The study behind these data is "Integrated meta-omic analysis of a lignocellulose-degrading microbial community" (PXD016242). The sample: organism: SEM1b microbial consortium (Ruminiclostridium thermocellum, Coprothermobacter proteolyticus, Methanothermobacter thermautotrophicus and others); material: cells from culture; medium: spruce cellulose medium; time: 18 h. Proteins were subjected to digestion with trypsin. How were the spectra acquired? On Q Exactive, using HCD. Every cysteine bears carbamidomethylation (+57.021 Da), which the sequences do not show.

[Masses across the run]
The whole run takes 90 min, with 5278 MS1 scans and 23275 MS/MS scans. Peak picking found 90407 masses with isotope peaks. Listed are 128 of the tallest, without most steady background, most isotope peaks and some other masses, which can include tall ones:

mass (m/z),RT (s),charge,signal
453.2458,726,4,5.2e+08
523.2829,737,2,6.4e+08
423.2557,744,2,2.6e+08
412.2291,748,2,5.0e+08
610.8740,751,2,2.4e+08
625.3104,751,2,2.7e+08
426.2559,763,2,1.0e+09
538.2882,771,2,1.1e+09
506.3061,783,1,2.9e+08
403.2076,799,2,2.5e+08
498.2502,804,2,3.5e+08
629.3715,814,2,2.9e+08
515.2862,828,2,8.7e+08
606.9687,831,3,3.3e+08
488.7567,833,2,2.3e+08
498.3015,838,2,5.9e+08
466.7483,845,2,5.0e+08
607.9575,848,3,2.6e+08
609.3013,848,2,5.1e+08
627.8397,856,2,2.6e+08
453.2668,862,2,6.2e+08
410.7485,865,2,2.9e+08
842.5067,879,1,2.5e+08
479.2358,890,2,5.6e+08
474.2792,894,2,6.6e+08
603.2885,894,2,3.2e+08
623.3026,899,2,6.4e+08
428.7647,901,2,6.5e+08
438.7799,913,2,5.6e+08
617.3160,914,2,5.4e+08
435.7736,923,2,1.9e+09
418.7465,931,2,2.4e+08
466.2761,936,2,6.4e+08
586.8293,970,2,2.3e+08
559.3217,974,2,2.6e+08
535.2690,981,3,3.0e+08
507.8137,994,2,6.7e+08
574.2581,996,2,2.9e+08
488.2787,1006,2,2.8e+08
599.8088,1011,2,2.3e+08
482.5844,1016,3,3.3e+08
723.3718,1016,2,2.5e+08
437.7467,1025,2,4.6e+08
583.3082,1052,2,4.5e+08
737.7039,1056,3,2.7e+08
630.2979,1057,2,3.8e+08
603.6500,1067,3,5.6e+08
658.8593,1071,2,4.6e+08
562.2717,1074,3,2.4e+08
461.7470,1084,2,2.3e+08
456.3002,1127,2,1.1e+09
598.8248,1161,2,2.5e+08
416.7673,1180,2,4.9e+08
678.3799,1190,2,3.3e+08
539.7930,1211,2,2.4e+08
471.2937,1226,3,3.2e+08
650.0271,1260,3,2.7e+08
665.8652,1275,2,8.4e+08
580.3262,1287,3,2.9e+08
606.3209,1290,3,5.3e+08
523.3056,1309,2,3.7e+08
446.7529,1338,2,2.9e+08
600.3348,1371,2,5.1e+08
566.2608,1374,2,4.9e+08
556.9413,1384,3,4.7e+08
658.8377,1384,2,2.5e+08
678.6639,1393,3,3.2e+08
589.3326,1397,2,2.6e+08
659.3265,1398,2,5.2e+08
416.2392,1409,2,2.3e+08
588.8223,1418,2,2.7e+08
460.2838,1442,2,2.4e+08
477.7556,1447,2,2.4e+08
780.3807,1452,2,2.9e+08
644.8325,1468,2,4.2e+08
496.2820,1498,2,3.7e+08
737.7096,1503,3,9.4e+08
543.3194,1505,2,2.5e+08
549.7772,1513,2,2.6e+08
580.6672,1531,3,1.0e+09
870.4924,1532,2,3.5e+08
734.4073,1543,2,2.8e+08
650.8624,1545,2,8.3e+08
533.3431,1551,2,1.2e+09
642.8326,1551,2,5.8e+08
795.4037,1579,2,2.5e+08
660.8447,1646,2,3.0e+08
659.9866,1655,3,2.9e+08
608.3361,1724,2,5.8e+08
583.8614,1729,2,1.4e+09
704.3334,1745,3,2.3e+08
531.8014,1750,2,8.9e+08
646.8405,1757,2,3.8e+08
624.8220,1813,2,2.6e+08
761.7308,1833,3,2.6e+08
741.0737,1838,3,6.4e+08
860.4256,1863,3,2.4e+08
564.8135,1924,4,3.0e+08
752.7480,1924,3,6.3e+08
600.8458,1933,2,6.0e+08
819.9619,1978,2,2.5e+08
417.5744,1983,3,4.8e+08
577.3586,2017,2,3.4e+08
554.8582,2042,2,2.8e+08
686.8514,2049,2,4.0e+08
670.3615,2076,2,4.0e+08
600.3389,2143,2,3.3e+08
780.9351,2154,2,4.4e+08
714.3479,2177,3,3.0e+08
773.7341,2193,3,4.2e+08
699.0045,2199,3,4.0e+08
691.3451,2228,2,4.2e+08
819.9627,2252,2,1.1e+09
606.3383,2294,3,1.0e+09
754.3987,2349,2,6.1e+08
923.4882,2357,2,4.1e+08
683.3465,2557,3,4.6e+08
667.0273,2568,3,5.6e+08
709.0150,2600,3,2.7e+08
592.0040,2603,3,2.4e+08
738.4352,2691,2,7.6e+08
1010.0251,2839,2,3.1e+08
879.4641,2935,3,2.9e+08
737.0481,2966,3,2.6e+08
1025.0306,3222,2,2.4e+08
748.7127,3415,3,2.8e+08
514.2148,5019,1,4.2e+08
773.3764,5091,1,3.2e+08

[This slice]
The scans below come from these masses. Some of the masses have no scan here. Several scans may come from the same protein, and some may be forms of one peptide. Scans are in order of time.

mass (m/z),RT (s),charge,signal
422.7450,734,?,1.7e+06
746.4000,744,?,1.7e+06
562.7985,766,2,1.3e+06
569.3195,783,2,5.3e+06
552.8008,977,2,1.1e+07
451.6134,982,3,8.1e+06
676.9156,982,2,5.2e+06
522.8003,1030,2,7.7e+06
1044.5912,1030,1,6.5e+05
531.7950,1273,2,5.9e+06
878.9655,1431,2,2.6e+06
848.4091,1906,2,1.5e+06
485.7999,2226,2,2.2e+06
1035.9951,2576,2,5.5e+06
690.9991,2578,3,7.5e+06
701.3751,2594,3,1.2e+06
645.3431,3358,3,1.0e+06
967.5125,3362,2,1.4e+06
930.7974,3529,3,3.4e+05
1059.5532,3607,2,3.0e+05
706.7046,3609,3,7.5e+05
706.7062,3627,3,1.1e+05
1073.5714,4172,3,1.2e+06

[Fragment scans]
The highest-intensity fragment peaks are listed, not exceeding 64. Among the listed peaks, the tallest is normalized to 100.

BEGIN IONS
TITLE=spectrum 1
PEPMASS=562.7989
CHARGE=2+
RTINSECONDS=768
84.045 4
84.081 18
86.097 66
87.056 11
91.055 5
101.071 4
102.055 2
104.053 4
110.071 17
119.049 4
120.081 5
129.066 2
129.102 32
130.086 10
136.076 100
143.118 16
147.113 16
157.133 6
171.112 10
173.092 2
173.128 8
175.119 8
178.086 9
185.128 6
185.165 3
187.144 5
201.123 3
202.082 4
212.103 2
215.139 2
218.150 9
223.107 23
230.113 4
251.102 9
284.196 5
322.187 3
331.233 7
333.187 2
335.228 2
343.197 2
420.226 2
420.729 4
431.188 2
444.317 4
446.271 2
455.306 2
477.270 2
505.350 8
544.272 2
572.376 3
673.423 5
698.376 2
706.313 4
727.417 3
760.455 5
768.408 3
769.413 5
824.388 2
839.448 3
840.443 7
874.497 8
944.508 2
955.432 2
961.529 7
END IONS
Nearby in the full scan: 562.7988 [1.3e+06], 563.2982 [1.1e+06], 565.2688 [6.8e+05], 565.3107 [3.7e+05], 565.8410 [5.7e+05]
Suggested sequence: YSNSTQILAK
Match confidence: 0.99
Lower-ranked matches: none
From: Uncharacterized protein (Cthe_2679, A3DIU9, Acetivibrio thermocellus)
Explained peaks:
147.113	y1
218.150	y2
331.233	y3
444.317	y4
572.376	y5
673.423	y6
760.455	y7
874.497	y8
961.529	y9
251.102	b2
129.102	y1-H2O
130.086	y1-NH3
201.123	y2-NH3
944.508	y9-NH3
223.107	a2
157.133	LA-CO internal
185.128	LA internal
202.082	SN internal
212.103	TQ-H2O internal
230.113	TQ internal
343.197	TQI internal
431.188	NSTQ internal
84.045	Imm-Q-NH3
84.081	Imm-K-NH3
86.097	Imm-L/I
87.056	Imm-N
101.071	Imm-Q
136.076	Imm-Y
Probable co-eluting peptide: GLIAANHLASR (2+, m/z 561.82): b2 171.112, y1 175.119, b3 284.196, y3 333.187, y4 446.271, y7 768.408, y8 839.448

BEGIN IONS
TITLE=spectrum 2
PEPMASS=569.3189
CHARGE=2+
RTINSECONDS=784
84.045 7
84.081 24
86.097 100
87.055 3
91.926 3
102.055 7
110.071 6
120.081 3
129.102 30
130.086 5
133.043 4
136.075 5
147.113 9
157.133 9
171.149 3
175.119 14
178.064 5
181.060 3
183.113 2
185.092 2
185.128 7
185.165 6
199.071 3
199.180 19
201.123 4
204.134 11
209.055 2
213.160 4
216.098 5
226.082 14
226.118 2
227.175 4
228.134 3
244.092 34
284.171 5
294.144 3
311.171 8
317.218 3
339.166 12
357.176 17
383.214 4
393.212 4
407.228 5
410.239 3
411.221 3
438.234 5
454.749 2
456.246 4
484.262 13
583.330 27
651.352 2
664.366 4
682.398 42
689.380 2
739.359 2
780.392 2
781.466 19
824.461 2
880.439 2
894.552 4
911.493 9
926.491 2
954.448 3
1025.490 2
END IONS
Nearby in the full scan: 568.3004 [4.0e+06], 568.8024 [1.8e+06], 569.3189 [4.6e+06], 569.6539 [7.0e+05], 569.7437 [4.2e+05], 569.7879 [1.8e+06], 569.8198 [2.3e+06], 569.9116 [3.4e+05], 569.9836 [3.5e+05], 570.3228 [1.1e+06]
Suggested sequence: ENLVVVTAHR
Match confidence: 0.90
Lower-ranked matches: none
From: UDP-N-acetylglucosamine 2-epimerase (non-hydrolyzing) (COPRO5265_0718, B5Y8G9, Coprothermobacter proteolyticus)
Explained peaks:
175.119	y1
383.214	y3
484.262	y4
583.330	y5
682.398	y6
781.466	y7
894.552	y8
244.092	b2
357.176	b3
456.246	b4
226.082	b2-H2O
339.166	b3-H2O
438.234	b4-H2O
102.055	a1
216.098	a2
183.113	VT-H2O internal
185.165	LV-CO internal
201.123	VT internal
213.160	LV internal
228.134	NL internal
84.045	Imm-E-H2O
86.097	Imm-L/I
87.055	Imm-N
110.071	Imm-H

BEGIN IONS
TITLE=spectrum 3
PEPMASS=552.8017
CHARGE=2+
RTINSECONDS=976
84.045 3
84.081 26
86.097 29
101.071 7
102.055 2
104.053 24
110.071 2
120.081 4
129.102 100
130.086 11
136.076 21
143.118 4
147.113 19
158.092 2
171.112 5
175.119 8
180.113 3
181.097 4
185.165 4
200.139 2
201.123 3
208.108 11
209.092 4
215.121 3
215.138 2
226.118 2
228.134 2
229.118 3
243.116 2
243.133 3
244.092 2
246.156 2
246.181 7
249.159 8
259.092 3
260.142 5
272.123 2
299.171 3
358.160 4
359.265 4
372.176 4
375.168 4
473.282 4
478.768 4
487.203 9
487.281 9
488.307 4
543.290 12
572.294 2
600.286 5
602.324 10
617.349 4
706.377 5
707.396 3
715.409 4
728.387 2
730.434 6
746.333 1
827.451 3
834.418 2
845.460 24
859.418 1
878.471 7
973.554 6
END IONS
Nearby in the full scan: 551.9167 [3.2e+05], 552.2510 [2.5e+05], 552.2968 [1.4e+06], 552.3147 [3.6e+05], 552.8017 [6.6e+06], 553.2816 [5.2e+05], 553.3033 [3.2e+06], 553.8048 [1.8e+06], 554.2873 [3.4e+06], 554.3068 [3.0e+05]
Suggested sequence: MKDLEELVK
Match confidence: 0.99
Lower-ranked matches: none
From: Succinyl-diaminopimelate desuccinylase (COPRO5265_0246, B5Y767, Coprothermobacter proteolyticus)
Explained peaks:
147.113	y1
246.181	y2
359.265	y3
488.307	y4
617.349	y5
730.434	y6
845.460	y7
973.554	y8
487.281	y8++
260.142	b2
375.168	b3
746.333	b6
859.418	b7
129.102	y1-H2O
130.086	y1-NH3
827.451	y7-H2O
478.768	y8-NH3++
243.116	b2-NH3
358.160	DLE internal
372.176	LEE internal
487.203	DLEE internal
84.045	Imm-E-H2O
84.081	Imm-K-NH3
86.097	Imm-L/I
102.055	Imm-E
104.053	Imm-M

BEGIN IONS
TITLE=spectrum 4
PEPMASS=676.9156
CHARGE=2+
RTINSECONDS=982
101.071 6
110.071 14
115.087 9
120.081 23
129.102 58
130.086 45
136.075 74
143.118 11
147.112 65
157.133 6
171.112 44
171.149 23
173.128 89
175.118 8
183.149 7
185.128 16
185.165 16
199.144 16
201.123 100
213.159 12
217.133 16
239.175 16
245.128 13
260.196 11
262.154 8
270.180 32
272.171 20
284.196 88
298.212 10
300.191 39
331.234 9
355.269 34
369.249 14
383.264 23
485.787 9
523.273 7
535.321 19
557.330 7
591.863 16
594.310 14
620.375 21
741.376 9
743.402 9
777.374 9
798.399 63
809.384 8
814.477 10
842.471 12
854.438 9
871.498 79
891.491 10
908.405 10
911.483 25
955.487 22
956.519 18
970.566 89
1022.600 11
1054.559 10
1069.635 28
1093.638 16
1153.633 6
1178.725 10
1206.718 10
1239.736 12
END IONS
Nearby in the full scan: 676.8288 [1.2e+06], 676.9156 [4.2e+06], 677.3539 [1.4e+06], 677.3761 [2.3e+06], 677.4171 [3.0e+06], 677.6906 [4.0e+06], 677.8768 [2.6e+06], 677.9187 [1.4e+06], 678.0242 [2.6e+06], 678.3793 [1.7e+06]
Suggested sequence: IGLVVGTRPEAIK
Match confidence: 0.99
Lower-ranked matches: none
From: UDP-N-acetylglucosamine 2-epimerase (non-hydrolyzing) (COPRO5265_0718, B5Y8G9, Coprothermobacter proteolyticus)
Explained peaks:
147.112	y1
260.196	y2
331.234	y3
557.330	y5
814.477	y7
871.498	y8
970.566	y9
485.787	y9++
1069.635	y10
535.321	y10++
591.863	y11++
1239.736	y12
620.375	y12++
171.112	b2
284.196	b3
383.264	b4
1022.600	b10
1093.638	b11
1206.718	b12
129.102	y1-H2O
130.086	y1-NH3
143.118	a2
355.269	a4
1178.725	a12
270.180	GLV internal
369.249	GLVV internal

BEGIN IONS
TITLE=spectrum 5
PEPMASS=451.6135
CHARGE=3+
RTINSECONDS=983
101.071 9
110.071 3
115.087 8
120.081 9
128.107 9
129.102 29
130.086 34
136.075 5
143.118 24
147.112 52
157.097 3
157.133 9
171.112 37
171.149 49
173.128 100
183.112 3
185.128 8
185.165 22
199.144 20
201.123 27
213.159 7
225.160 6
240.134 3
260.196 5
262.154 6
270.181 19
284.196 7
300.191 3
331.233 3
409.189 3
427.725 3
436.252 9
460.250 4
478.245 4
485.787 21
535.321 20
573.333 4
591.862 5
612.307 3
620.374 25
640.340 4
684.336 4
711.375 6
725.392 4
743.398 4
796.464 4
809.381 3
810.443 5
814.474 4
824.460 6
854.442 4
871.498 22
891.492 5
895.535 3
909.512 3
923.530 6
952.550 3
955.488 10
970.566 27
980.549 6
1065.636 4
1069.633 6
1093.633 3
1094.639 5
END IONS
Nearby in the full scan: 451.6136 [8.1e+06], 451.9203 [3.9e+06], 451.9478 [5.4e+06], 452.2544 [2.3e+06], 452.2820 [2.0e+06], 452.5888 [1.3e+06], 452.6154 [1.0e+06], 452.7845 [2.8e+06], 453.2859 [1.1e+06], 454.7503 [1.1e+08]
Same neutral mass as scan 4, in a different charge state and at about the same time. The peaks in common include scan 4's y7, y8, y9, y9++, y10, y10++, y11++ and y12++.
Suggested sequence: IGLVVGTRPEAIK
Match confidence: 0.99
Lower-ranked matches: none
From: UDP-N-acetylglucosamine 2-epimerase (non-hydrolyzing) (COPRO5265_0718, B5Y8G9, Coprothermobacter proteolyticus)
Explained peaks:
147.112	y1
260.196	y2
331.233	y3
814.474	y7
871.498	y8
436.252	y8++
970.566	y9
485.787	y9++
1069.633	y10
535.321	y10++
591.862	y11++
620.374	y12++
171.112	b2
284.196	b3
1093.633	b11
129.102	y1-H2O
130.086	y1-NH3
796.464	y7-H2O
952.550	y9-H2O
143.118	a2
1065.636	a11
157.097	VG internal
157.133	AI-CO internal
171.149	VV-CO internal
185.128	AI internal
185.165	LV-CO internal
199.144	VV internal
213.159	LV internal
270.181	GLV internal

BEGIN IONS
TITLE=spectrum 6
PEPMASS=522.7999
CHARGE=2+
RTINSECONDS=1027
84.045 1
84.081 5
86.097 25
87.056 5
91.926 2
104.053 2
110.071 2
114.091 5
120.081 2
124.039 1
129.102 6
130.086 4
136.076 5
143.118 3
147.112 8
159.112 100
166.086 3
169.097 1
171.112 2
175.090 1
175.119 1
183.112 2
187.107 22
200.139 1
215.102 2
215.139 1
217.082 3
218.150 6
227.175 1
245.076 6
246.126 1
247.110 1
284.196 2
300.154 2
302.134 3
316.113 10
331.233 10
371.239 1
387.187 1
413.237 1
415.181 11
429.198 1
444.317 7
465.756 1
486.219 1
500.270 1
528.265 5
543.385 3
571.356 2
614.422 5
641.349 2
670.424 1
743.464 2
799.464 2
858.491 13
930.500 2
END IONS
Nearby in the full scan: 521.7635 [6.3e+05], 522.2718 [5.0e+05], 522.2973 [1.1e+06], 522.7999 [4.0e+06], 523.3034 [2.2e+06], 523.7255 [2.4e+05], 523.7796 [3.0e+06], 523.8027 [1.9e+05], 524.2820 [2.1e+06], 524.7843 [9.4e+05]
Suggested sequence: SVDEAVILAK
Match confidence: 0.99
Lower-ranked matches: none
From: Pyrimidine-nucleoside phosphorylase (Cthe_0678, A3DD84, Acetivibrio thermocellus)
Explained peaks:
147.112	y1
218.150	y2
331.233	y3
444.317	y4
543.385	y5
614.422	y6
743.464	y7
858.491	y8
187.107	b2
302.134	b3
129.102	y1-H2O
130.086	y1-NH3
200.139	y2-H2O
169.097	b2-H2O
159.112	a2
143.118	AV-CO internal
171.112	AV internal
215.102	VD internal
217.082	DE-CO internal
227.175	IL internal
245.076	DE internal
284.196	AVI internal
300.154	EAV internal
316.113	DEA internal
413.237	EAVI internal
415.181	VDEA internal
84.045	Imm-E-H2O
84.081	Imm-K-NH3
86.097	Imm-L/I

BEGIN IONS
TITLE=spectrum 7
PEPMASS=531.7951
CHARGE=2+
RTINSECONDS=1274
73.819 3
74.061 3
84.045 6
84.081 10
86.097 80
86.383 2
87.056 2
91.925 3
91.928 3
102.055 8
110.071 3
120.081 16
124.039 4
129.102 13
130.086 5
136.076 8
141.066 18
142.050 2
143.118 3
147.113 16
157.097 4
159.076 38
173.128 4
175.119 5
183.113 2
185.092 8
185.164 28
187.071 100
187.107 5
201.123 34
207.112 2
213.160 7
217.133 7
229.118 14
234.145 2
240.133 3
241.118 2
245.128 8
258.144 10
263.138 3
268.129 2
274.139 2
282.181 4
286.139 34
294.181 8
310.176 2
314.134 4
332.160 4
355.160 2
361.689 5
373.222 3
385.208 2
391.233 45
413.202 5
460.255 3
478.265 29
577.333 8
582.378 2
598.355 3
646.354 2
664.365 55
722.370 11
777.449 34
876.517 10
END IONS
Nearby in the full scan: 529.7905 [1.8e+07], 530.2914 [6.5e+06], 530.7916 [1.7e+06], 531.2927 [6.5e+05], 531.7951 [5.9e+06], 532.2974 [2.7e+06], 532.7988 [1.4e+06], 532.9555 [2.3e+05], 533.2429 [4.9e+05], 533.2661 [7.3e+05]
Suggested sequence: GEVISVSPFK
Match confidence: 0.99
Lower-ranked matches: none
From: Efflux transporter, RND family, MFP subunit (TEPIRE1_0316, F4LTF6, Tepidanaerobacter acetatoxydans)
Explained peaks:
147.113	y1
294.181	y2
391.233	y3
478.265	y4
577.333	y5
664.365	y6
777.449	y7
876.517	y8
187.071	b2
286.139	b3
129.102	y1-H2O
130.086	y1-NH3
373.222	y3-H2O
460.255	y4-H2O
646.354	y6-H2O
268.129	b3-H2O
159.076	a2
258.144	a3
157.097	SP-CO internal
173.128	IS-CO internal
183.113	IS-H2O internal
185.092	SP internal
185.164	VI-CO internal
187.107	SV internal
201.123	IS internal
213.160	VI internal
217.133	PF-CO internal
229.118	EV internal
245.128	PF internal
274.139	SVS internal
332.160	SPF internal
84.045	Imm-E-H2O
84.081	Imm-K-NH3
86.097	Imm-L/I
102.055	Imm-E
120.081	Imm-F

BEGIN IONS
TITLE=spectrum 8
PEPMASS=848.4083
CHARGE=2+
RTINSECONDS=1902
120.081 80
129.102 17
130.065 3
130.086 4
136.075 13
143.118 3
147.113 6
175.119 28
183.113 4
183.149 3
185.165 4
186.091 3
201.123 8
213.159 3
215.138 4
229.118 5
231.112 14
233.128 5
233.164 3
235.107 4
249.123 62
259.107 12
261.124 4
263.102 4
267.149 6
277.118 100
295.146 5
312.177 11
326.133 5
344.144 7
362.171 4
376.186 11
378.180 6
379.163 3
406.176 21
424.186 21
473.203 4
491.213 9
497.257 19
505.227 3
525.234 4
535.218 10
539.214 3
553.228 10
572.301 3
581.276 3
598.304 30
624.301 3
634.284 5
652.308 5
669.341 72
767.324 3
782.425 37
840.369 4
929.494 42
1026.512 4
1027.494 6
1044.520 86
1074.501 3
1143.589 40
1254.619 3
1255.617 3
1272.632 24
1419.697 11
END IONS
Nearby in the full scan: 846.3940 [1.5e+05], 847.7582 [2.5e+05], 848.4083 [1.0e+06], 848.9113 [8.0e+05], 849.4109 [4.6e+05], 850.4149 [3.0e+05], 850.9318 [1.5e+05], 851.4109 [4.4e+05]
Suggested sequence: EFFEVDFIATGQHR
Match confidence: 0.99
Lower-ranked matches: none
From: UDP-N-acetylglucosamine 2-epimerase (non-hydrolyzing) (COPRO5265_0718, B5Y8G9, Coprothermobacter proteolyticus)
Explained peaks:
175.119	y1
312.177	y2
497.257	y4
598.304	y5
669.341	y6
782.425	y7
929.494	y8
1044.520	y9
1143.589	y10
572.301	y10++
1272.632	y11
1419.697	y12
277.118	b2
424.186	b3
553.228	b4
767.324	b6
581.276	y5-NH3
1026.512	y9-H2O
1254.619	y11-H2O
259.107	b2-H2O
406.176	b3-H2O
535.218	b4-H2O
634.284	b5-H2O
249.123	a2
525.234	a4
201.123	EV-CO internal
229.118	EV internal
235.107	DF-CO internal
263.102	DF internal
267.149	FF-CO internal
295.146	FF internal
326.133	EVD-H2O internal
344.144	EVD internal
362.171	VDF internal
376.186	FEV internal
491.213	FEVD internal
120.081	Imm-F
1255.617	y11-H2O 13C

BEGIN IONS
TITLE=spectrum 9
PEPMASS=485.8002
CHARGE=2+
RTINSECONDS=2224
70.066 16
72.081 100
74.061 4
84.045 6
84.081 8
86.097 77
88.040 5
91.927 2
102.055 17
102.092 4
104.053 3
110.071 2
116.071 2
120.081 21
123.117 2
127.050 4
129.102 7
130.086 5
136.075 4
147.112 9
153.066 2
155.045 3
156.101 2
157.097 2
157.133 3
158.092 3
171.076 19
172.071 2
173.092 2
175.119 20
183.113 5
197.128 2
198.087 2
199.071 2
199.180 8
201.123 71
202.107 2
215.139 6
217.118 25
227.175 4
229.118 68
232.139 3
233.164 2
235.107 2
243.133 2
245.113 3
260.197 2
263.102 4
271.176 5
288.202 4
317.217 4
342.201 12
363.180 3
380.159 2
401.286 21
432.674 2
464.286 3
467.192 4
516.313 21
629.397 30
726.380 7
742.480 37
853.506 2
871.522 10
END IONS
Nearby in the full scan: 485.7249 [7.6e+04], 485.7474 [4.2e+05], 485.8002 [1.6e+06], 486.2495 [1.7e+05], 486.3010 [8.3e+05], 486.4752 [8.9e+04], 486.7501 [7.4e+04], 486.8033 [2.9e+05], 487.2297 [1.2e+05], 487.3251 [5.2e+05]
Suggested sequence: DIILEVLR
Match confidence: 0.90
Lower-ranked matches: none
From: Aconitate hydratase (Cthe_3158, A3DK74, Acetivibrio thermocellus)
Explained peaks:
175.119	y1
288.202	y2
516.313	y4
629.397	y5
742.480	y6
229.118	b2
342.201	b3
158.092	y1-NH3
271.176	y2-NH3
88.040	a1
201.123	a2
199.180	II-CO internal
215.139	LE-CO internal
227.175	II internal
243.133	LE internal
72.081	Imm-V
84.045	Imm-E-H2O
86.097	Imm-L/I
102.055	Imm-E

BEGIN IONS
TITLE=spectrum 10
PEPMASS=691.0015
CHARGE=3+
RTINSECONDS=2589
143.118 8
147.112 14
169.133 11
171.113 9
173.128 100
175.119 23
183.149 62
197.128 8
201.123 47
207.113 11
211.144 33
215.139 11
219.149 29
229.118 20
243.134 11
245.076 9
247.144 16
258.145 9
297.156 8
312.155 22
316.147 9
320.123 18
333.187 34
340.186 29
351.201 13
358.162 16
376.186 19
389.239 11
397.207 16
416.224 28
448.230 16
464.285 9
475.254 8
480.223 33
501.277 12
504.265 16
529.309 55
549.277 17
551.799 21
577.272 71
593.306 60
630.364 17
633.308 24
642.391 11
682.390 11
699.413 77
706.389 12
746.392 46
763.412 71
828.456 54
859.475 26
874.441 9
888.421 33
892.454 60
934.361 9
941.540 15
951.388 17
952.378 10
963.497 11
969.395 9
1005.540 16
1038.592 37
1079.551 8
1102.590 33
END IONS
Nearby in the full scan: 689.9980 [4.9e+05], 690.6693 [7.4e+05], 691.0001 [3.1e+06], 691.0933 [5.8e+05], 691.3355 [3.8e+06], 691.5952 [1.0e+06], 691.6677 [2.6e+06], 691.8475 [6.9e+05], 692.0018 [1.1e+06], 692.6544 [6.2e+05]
Suggested sequence: SIEN[Deamidated]SMGFTPLEGIIM[Oxidation]GTR picked at isotope +1
Match confidence: 0.85
Lower-ranked matches: none
From: Acetate kinase (ackA, F4LVK7, Tepidanaerobacter acetatoxydans)
Explained peaks:
175.119	y1
333.187	y3
480.223	y4
593.306	y5
297.156	y5++
706.389	y6
763.412	y7
892.454	y8
1005.540	y9
1102.590	y10
551.799	y10++
201.123	b2
416.224	y4-CH4SO
529.309	y5-CH4SO
642.391	y6-CH4SO
699.413	y7-CH4SO
746.392	y7-NH3
828.456	y8-CH4SO
874.441	y8-H2O
941.540	y9-CH4SO
1038.592	y10-CH4SO
312.155	b3-H2O
173.128	a2
340.186	PLE internal
358.162	IEN[Deamidated] internal
397.207	PLEG internal

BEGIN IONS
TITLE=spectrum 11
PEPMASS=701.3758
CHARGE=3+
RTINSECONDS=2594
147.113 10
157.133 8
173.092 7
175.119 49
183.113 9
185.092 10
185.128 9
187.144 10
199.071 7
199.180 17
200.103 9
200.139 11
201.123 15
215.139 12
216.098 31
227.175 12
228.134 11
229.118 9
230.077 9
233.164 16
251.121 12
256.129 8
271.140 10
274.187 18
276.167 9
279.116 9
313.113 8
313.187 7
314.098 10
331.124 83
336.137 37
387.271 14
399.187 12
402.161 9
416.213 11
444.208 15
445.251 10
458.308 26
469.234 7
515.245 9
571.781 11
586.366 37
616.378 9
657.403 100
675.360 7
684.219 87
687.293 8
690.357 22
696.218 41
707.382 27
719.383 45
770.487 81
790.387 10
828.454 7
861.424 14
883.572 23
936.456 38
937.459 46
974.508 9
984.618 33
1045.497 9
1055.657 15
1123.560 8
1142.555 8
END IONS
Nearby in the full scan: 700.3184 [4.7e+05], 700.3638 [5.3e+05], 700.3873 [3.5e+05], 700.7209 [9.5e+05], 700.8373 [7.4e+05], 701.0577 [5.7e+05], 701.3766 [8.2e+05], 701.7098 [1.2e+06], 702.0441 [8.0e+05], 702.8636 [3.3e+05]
Suggested sequence: TNDIAGDGTTTATLLAQAIVR
Match confidence: 0.90
Lower-ranked matches: none
From: Chaperonin GroEL (groL, L7VM58, Thermoclostridium stercorarium)
Explained peaks:
175.119	y1
274.187	y2
387.271	y3
458.308	y4
586.366	y5
657.403	y6
770.487	y7
883.572	y8
984.618	y9
1055.657	y10
216.098	b2
331.124	b3
444.208	b4
515.245	b5
687.293	b7
199.071	b2-NH3
313.113	b3-H2O
314.098	b3-NH3
416.213	a4
157.133	IA-CO internal
173.092	TA internal
185.128	IA internal
187.144	TL-CO internal
199.180	LL-CO internal
200.103	AQ internal
201.123	DI-CO internal
215.139	TL internal
227.175	LL internal
229.118	DI internal
230.077	ND internal
271.140	AQA internal
313.187	LAQ internal

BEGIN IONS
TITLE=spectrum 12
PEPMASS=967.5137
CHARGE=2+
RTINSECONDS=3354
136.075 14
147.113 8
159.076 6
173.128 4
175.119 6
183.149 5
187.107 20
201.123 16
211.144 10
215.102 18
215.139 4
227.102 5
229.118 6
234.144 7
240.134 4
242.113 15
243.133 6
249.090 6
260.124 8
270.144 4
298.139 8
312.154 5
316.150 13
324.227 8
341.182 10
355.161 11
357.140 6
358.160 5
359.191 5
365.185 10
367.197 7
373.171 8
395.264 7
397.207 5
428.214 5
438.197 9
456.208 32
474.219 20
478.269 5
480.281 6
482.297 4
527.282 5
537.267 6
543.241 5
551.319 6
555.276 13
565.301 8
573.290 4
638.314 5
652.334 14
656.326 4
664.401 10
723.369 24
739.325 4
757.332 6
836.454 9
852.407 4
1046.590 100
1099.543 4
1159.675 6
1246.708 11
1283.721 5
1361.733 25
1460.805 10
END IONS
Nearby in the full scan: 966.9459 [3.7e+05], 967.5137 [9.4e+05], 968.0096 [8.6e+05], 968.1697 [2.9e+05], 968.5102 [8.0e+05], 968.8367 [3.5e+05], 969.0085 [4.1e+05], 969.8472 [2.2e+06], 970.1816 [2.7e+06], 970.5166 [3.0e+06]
Suggested sequence: DVTGTVDSIPLIASSIMSK
Match confidence: 0.99
Lower-ranked matches: none
From: Pyrimidine-nucleoside phosphorylase (Cthe_0678, A3DD84, Acetivibrio thermocellus)
Explained peaks:
147.113	y1
234.144	y2
365.185	y3
478.269	y4
565.301	y5
652.334	y6
723.369	y7
836.454	y8
1046.590	y10
1159.675	y11
1246.708	y12
1361.733	y13
1460.805	y14
215.102	b2
316.150	b3
373.171	b4
474.219	b5
573.290	b6
298.139	b3-H2O
355.161	b4-H2O
456.208	b5-H2O
555.276	b6-H2O
757.332	b8-H2O
187.107	a2
159.076	TG internal
173.128	VT-CO internal
183.149	IP-CO internal
201.123	VT internal
211.144	IP internal
242.113	TGT-H2O internal
260.124	TGT internal
324.227	IPL internal
359.191	VTGT internal
395.264	PLIA internal
482.297	PLIAS internal

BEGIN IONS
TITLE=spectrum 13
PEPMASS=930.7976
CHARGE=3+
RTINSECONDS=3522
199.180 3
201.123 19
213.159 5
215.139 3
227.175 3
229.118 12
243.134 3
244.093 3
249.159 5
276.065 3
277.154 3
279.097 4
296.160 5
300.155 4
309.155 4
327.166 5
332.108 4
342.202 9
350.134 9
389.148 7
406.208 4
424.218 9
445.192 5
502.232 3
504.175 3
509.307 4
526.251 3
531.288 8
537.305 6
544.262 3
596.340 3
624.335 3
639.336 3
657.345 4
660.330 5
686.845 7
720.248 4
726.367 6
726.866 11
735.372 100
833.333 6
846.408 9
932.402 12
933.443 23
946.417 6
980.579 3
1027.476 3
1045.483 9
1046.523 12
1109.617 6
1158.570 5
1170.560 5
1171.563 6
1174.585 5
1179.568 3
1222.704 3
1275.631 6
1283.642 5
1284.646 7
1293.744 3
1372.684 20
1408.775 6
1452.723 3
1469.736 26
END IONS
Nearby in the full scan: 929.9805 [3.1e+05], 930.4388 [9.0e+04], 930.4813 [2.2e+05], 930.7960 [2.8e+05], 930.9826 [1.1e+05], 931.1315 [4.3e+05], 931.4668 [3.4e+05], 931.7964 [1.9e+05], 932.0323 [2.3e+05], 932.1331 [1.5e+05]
Suggested sequence: VLTDDLCDILYPPTQLSWENLER
Match confidence: 0.99
Lower-ranked matches: none
From: UDP-N-acetylglucosamine 2-epimerase (non-hydrolyzing) (COPRO5265_0718, B5Y8G9, Coprothermobacter proteolyticus)
Explained peaks:
531.288	y4
660.330	y5
846.408	y6
933.443	y7
1046.523	y8
1174.585	y9
1275.631	y10
1372.684	y11
686.845	y11++
1469.736	y12
735.372	y12++
213.159	b2
544.262	b5
657.345	b6
932.402	b8
1045.483	b9
1158.570	b10
1452.723	y12-NH3
726.367	y12-H2O++
526.251	b5-H2O
639.336	b6-H2O
1027.476	b9-H2O
199.180	IL-CO internal
201.123	LS internal
215.139	LT internal
227.175	IL internal
229.118	DL internal
243.134	LE internal
244.093	EN internal
249.159	LY-CO internal
276.065	CD internal
277.154	LY internal
296.160	PPT internal
309.155	PTQ-H2O internal
327.166	PTQ internal
332.108	TDD internal
342.202	DIL internal
389.148	DLC internal
424.218	PPTQ internal
445.192	LTDD internal
502.232	LCDI internal
504.175	DDLC internal
537.305	PPTQL internal
624.335	PPTQLS internal
726.866	y12-H2O++ 13C

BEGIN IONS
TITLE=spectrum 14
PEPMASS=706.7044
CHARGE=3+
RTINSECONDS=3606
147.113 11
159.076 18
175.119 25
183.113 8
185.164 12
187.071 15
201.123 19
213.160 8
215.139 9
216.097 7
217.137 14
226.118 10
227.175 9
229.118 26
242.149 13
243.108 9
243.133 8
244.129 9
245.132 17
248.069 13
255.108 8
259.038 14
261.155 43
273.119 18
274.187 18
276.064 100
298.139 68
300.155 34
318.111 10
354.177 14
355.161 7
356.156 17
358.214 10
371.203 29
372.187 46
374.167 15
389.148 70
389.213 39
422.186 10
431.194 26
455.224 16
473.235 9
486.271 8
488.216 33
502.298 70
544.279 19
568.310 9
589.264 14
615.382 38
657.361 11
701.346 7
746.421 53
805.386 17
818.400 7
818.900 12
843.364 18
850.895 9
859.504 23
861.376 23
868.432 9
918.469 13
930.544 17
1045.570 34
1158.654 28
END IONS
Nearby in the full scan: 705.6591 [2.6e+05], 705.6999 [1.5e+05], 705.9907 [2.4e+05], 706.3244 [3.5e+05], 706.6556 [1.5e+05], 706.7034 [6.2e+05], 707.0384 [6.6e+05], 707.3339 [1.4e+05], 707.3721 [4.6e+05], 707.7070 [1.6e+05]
Suggested sequence: DCLVTGNTVIDALMIIQNK
Match confidence: 0.99
Lower-ranked matches: none
From: UDP-N-acetylglucosamine 2-epimerase (non-hydrolyzing) (COPRO5265_0718, B5Y8G9, Coprothermobacter proteolyticus)
Explained peaks:
147.113	y1
261.155	y2
389.213	y3
502.298	y4
615.382	y5
746.421	y6
859.504	y7
930.544	y8
1045.570	y9
1158.654	y10
276.064	b2
389.148	b3
488.216	b4
589.264	b5
861.376	b8
244.129	y2-NH3
371.203	y3-H2O
372.187	y3-NH3
843.364	b8-H2O
248.069	a2
159.076	TG internal
183.113	VT-H2O internal
185.164	LV-CO internal
187.071	DA internal
201.123	VT internal
213.160	LV internal
216.097	NT internal
217.137	LM-CO internal
227.175	II internal
229.118	ID internal
242.149	IQ internal
243.108	QN internal
245.132	LM internal
255.108	TGN-H2O internal
273.119	TGN internal
300.155	IDA internal
358.214	LMI internal
374.167	TGNT internal
431.194	DALM internal
486.271	MIIQ internal

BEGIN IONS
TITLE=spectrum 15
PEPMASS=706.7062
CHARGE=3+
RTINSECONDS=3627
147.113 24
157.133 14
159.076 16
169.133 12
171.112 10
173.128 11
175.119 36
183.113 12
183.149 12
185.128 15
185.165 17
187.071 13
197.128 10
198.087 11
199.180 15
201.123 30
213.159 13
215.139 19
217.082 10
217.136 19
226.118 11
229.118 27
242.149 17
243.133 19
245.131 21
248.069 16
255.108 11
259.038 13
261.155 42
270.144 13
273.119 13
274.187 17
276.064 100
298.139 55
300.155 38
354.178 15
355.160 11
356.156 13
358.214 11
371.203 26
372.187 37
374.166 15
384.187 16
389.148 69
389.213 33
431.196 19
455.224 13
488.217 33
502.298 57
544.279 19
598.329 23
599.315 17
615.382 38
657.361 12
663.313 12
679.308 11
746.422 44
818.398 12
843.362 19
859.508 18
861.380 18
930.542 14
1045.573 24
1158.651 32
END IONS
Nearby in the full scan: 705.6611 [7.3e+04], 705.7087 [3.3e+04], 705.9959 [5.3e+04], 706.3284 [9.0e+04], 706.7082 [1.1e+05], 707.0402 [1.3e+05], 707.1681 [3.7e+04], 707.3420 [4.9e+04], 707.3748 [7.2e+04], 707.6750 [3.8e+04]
The same precursor as scan 14 and at about the same time. Recurring here: scan 14's y3, y4, y5, y6, y7, y8, y9 and y10.
Suggested sequence: DCLVTGNTVIDALMIIQNK
Match confidence: 0.99
Lower-ranked matches: none
From: UDP-N-acetylglucosamine 2-epimerase (non-hydrolyzing) (COPRO5265_0718, B5Y8G9, Coprothermobacter proteolyticus)
Explained peaks:
147.113	y1
261.155	y2
389.213	y3
502.298	y4
615.382	y5
746.422	y6
859.508	y7
930.542	y8
1045.573	y9
1158.651	y10
276.064	b2
389.148	b3
488.217	b4
861.380	b8
371.203	y3-H2O
372.187	y3-NH3
843.362	b8-H2O
248.069	a2
157.133	AL-CO internal
159.076	TG internal
173.128	VT-CO internal
183.113	VT-H2O internal
185.128	AL internal
185.165	LV-CO internal
187.071	DA internal
201.123	VT internal
213.159	LV internal
217.136	LM-CO internal
229.118	ID internal
242.149	IQ internal
245.131	LM internal
255.108	TGN-H2O internal
273.119	TGN internal
300.155	IDA internal
358.214	LMI internal
374.166	TGNT internal
431.196	DALM internal

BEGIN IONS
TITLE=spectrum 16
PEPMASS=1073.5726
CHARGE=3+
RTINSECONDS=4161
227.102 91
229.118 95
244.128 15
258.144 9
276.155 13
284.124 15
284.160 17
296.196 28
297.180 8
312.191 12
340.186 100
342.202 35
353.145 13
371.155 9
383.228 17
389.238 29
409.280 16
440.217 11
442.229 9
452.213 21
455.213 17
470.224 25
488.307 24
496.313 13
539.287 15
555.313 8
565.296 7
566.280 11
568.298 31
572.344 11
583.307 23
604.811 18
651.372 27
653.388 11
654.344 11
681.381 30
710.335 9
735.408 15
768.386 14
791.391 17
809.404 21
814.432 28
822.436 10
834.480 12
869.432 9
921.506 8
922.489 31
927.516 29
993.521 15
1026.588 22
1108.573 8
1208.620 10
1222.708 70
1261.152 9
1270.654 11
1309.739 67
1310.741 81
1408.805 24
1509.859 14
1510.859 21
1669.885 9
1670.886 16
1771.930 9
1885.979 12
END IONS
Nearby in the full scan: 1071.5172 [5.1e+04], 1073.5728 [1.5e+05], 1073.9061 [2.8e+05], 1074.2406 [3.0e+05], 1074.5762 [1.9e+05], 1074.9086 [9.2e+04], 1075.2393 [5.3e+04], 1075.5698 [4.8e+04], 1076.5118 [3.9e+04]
Suggested sequence: EILPELPEGAVIAN[Deamidated]TCTVSPVVLYYVLEK picked at isotope +1
Match confidence: 0.70
Lower-ranked matches: EILPELPEGAVIANTCTVSPVVLYYVLEK picked at isotope +2 - 0.20
From: 5,10-methenyltetrahydromethanopterin hydrogenase (HmdIII, Q9P9H6, Methanothermobacter thermautotrophicus)
Explained peaks, assuming the first:
276.155	y2
389.238	y3
488.307	y4
651.372	y5
814.432	y6
927.516	y7
1026.588	y8
1222.708	y10
1309.739	y11
1408.805	y12
1509.859	y13
1669.885	y14
1885.979	y16
258.144	y2-H2O
284.124	PEG internal
284.160	VSP internal
296.196	PVV internal
340.186	LPE internal
342.202	VLE internal
383.228	VSPV internal
409.280	PVVL internal
440.217	LYY internal
539.287	VLYY internal
566.280	PELPE internal
572.344	PVVLY internal
735.408	PVVLYY internal
1310.741	y11 13C
1510.859	y13 13C
1670.886	y14 13C

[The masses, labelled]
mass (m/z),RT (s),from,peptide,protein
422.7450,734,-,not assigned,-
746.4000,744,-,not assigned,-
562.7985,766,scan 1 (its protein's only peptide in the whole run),YSNSTQILAK,Uncharacterized protein (A3DIU9) (rests on one peptide)
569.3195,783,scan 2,ENLVVVTAHR,UDP-N-acetylglucosamine 2-epimerase (non-hydrolyzing) (B5Y8G9)
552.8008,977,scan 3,MKDLEELVK,Succinyl-diaminopimelate desuccinylase (B5Y767)
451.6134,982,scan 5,IGLVVGTRPEAIK,UDP-N-acetylglucosamine 2-epimerase (non-hydrolyzing) (B5Y8G9)
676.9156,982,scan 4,IGLVVGTRPEAIK,UDP-N-acetylglucosamine 2-epimerase (non-hydrolyzing) (B5Y8G9)
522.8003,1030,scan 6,SVDEAVILAK,Pyrimidine-nucleoside phosphorylase (A3DD84)
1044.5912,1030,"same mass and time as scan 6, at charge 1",SVDEAVILAK,Pyrimidine-nucleoside phosphorylase (A3DD84)
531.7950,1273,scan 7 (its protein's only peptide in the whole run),GEVISVSPFK,"Efflux transporter, RND family, MFP subunit (F4LTF6) (rests on one peptide)"
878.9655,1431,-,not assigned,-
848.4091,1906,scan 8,EFFEVDFIATGQHR,UDP-N-acetylglucosamine 2-epimerase (non-hydrolyzing) (B5Y8G9)
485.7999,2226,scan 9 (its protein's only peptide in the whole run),DIILEVLR,Aconitate hydratase (A3DK74) (rests on one peptide)
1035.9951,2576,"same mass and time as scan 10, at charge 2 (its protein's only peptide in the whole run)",SIEN[Deamidated]SMGFTPLEGIIM[Oxidation]GTR picked at isotope +1,ackA (rests on one peptide)
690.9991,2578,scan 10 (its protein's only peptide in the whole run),SIEN[Deamidated]SMGFTPLEGIIM[Oxidation]GTR picked at isotope +1,ackA (rests on one peptide)
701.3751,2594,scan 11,TNDIAGDGTTTATLLAQAIVR,groL
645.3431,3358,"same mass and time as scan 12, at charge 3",DVTGTVDSIPLIASSIMSK,Pyrimidine-nucleoside phosphorylase (A3DD84)
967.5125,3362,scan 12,DVTGTVDSIPLIASSIMSK,Pyrimidine-nucleoside phosphorylase (A3DD84)
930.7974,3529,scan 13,VLTDDLCDILYPPTQLSWENLER,UDP-N-acetylglucosamine 2-epimerase (non-hydrolyzing) (B5Y8G9)
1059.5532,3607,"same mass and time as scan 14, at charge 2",DCLVTGNTVIDALMIIQNK,UDP-N-acetylglucosamine 2-epimerase (non-hydrolyzing) (B5Y8G9)
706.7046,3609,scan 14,DCLVTGNTVIDALMIIQNK,UDP-N-acetylglucosamine 2-epimerase (non-hydrolyzing) (B5Y8G9)
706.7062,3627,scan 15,DCLVTGNTVIDALMIIQNK,UDP-N-acetylglucosamine 2-epimerase (non-hydrolyzing) (B5Y8G9)
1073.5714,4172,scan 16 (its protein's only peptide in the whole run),EILPELPEGAVIAN[Deamidated]TCTVSPVVLYYVLEK picked at isotope +1 (uncertain),HmdIII (rests on one peptide)

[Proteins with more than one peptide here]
- Scans 2, 4, 5, 8, 13, 14 and 15: 5 peptides of UDP-N-acetylglucosamine 2-epimerase (non-hydrolyzing) (COPRO5265_0718, B5Y8G9, Coprothermobacter proteolyticus). These scans cover residues 8-20, 30-43, 139-161, 168-186 and 195-204 of its 376 residues.
- Scans 6 and 12: 2 peptides of Pyrimidine-nucleoside phosphorylase (Cthe_0678, A3DD84, Acetivibrio thermocellus). These scans cover residues 169-187 and 210-219 of its 433 residues.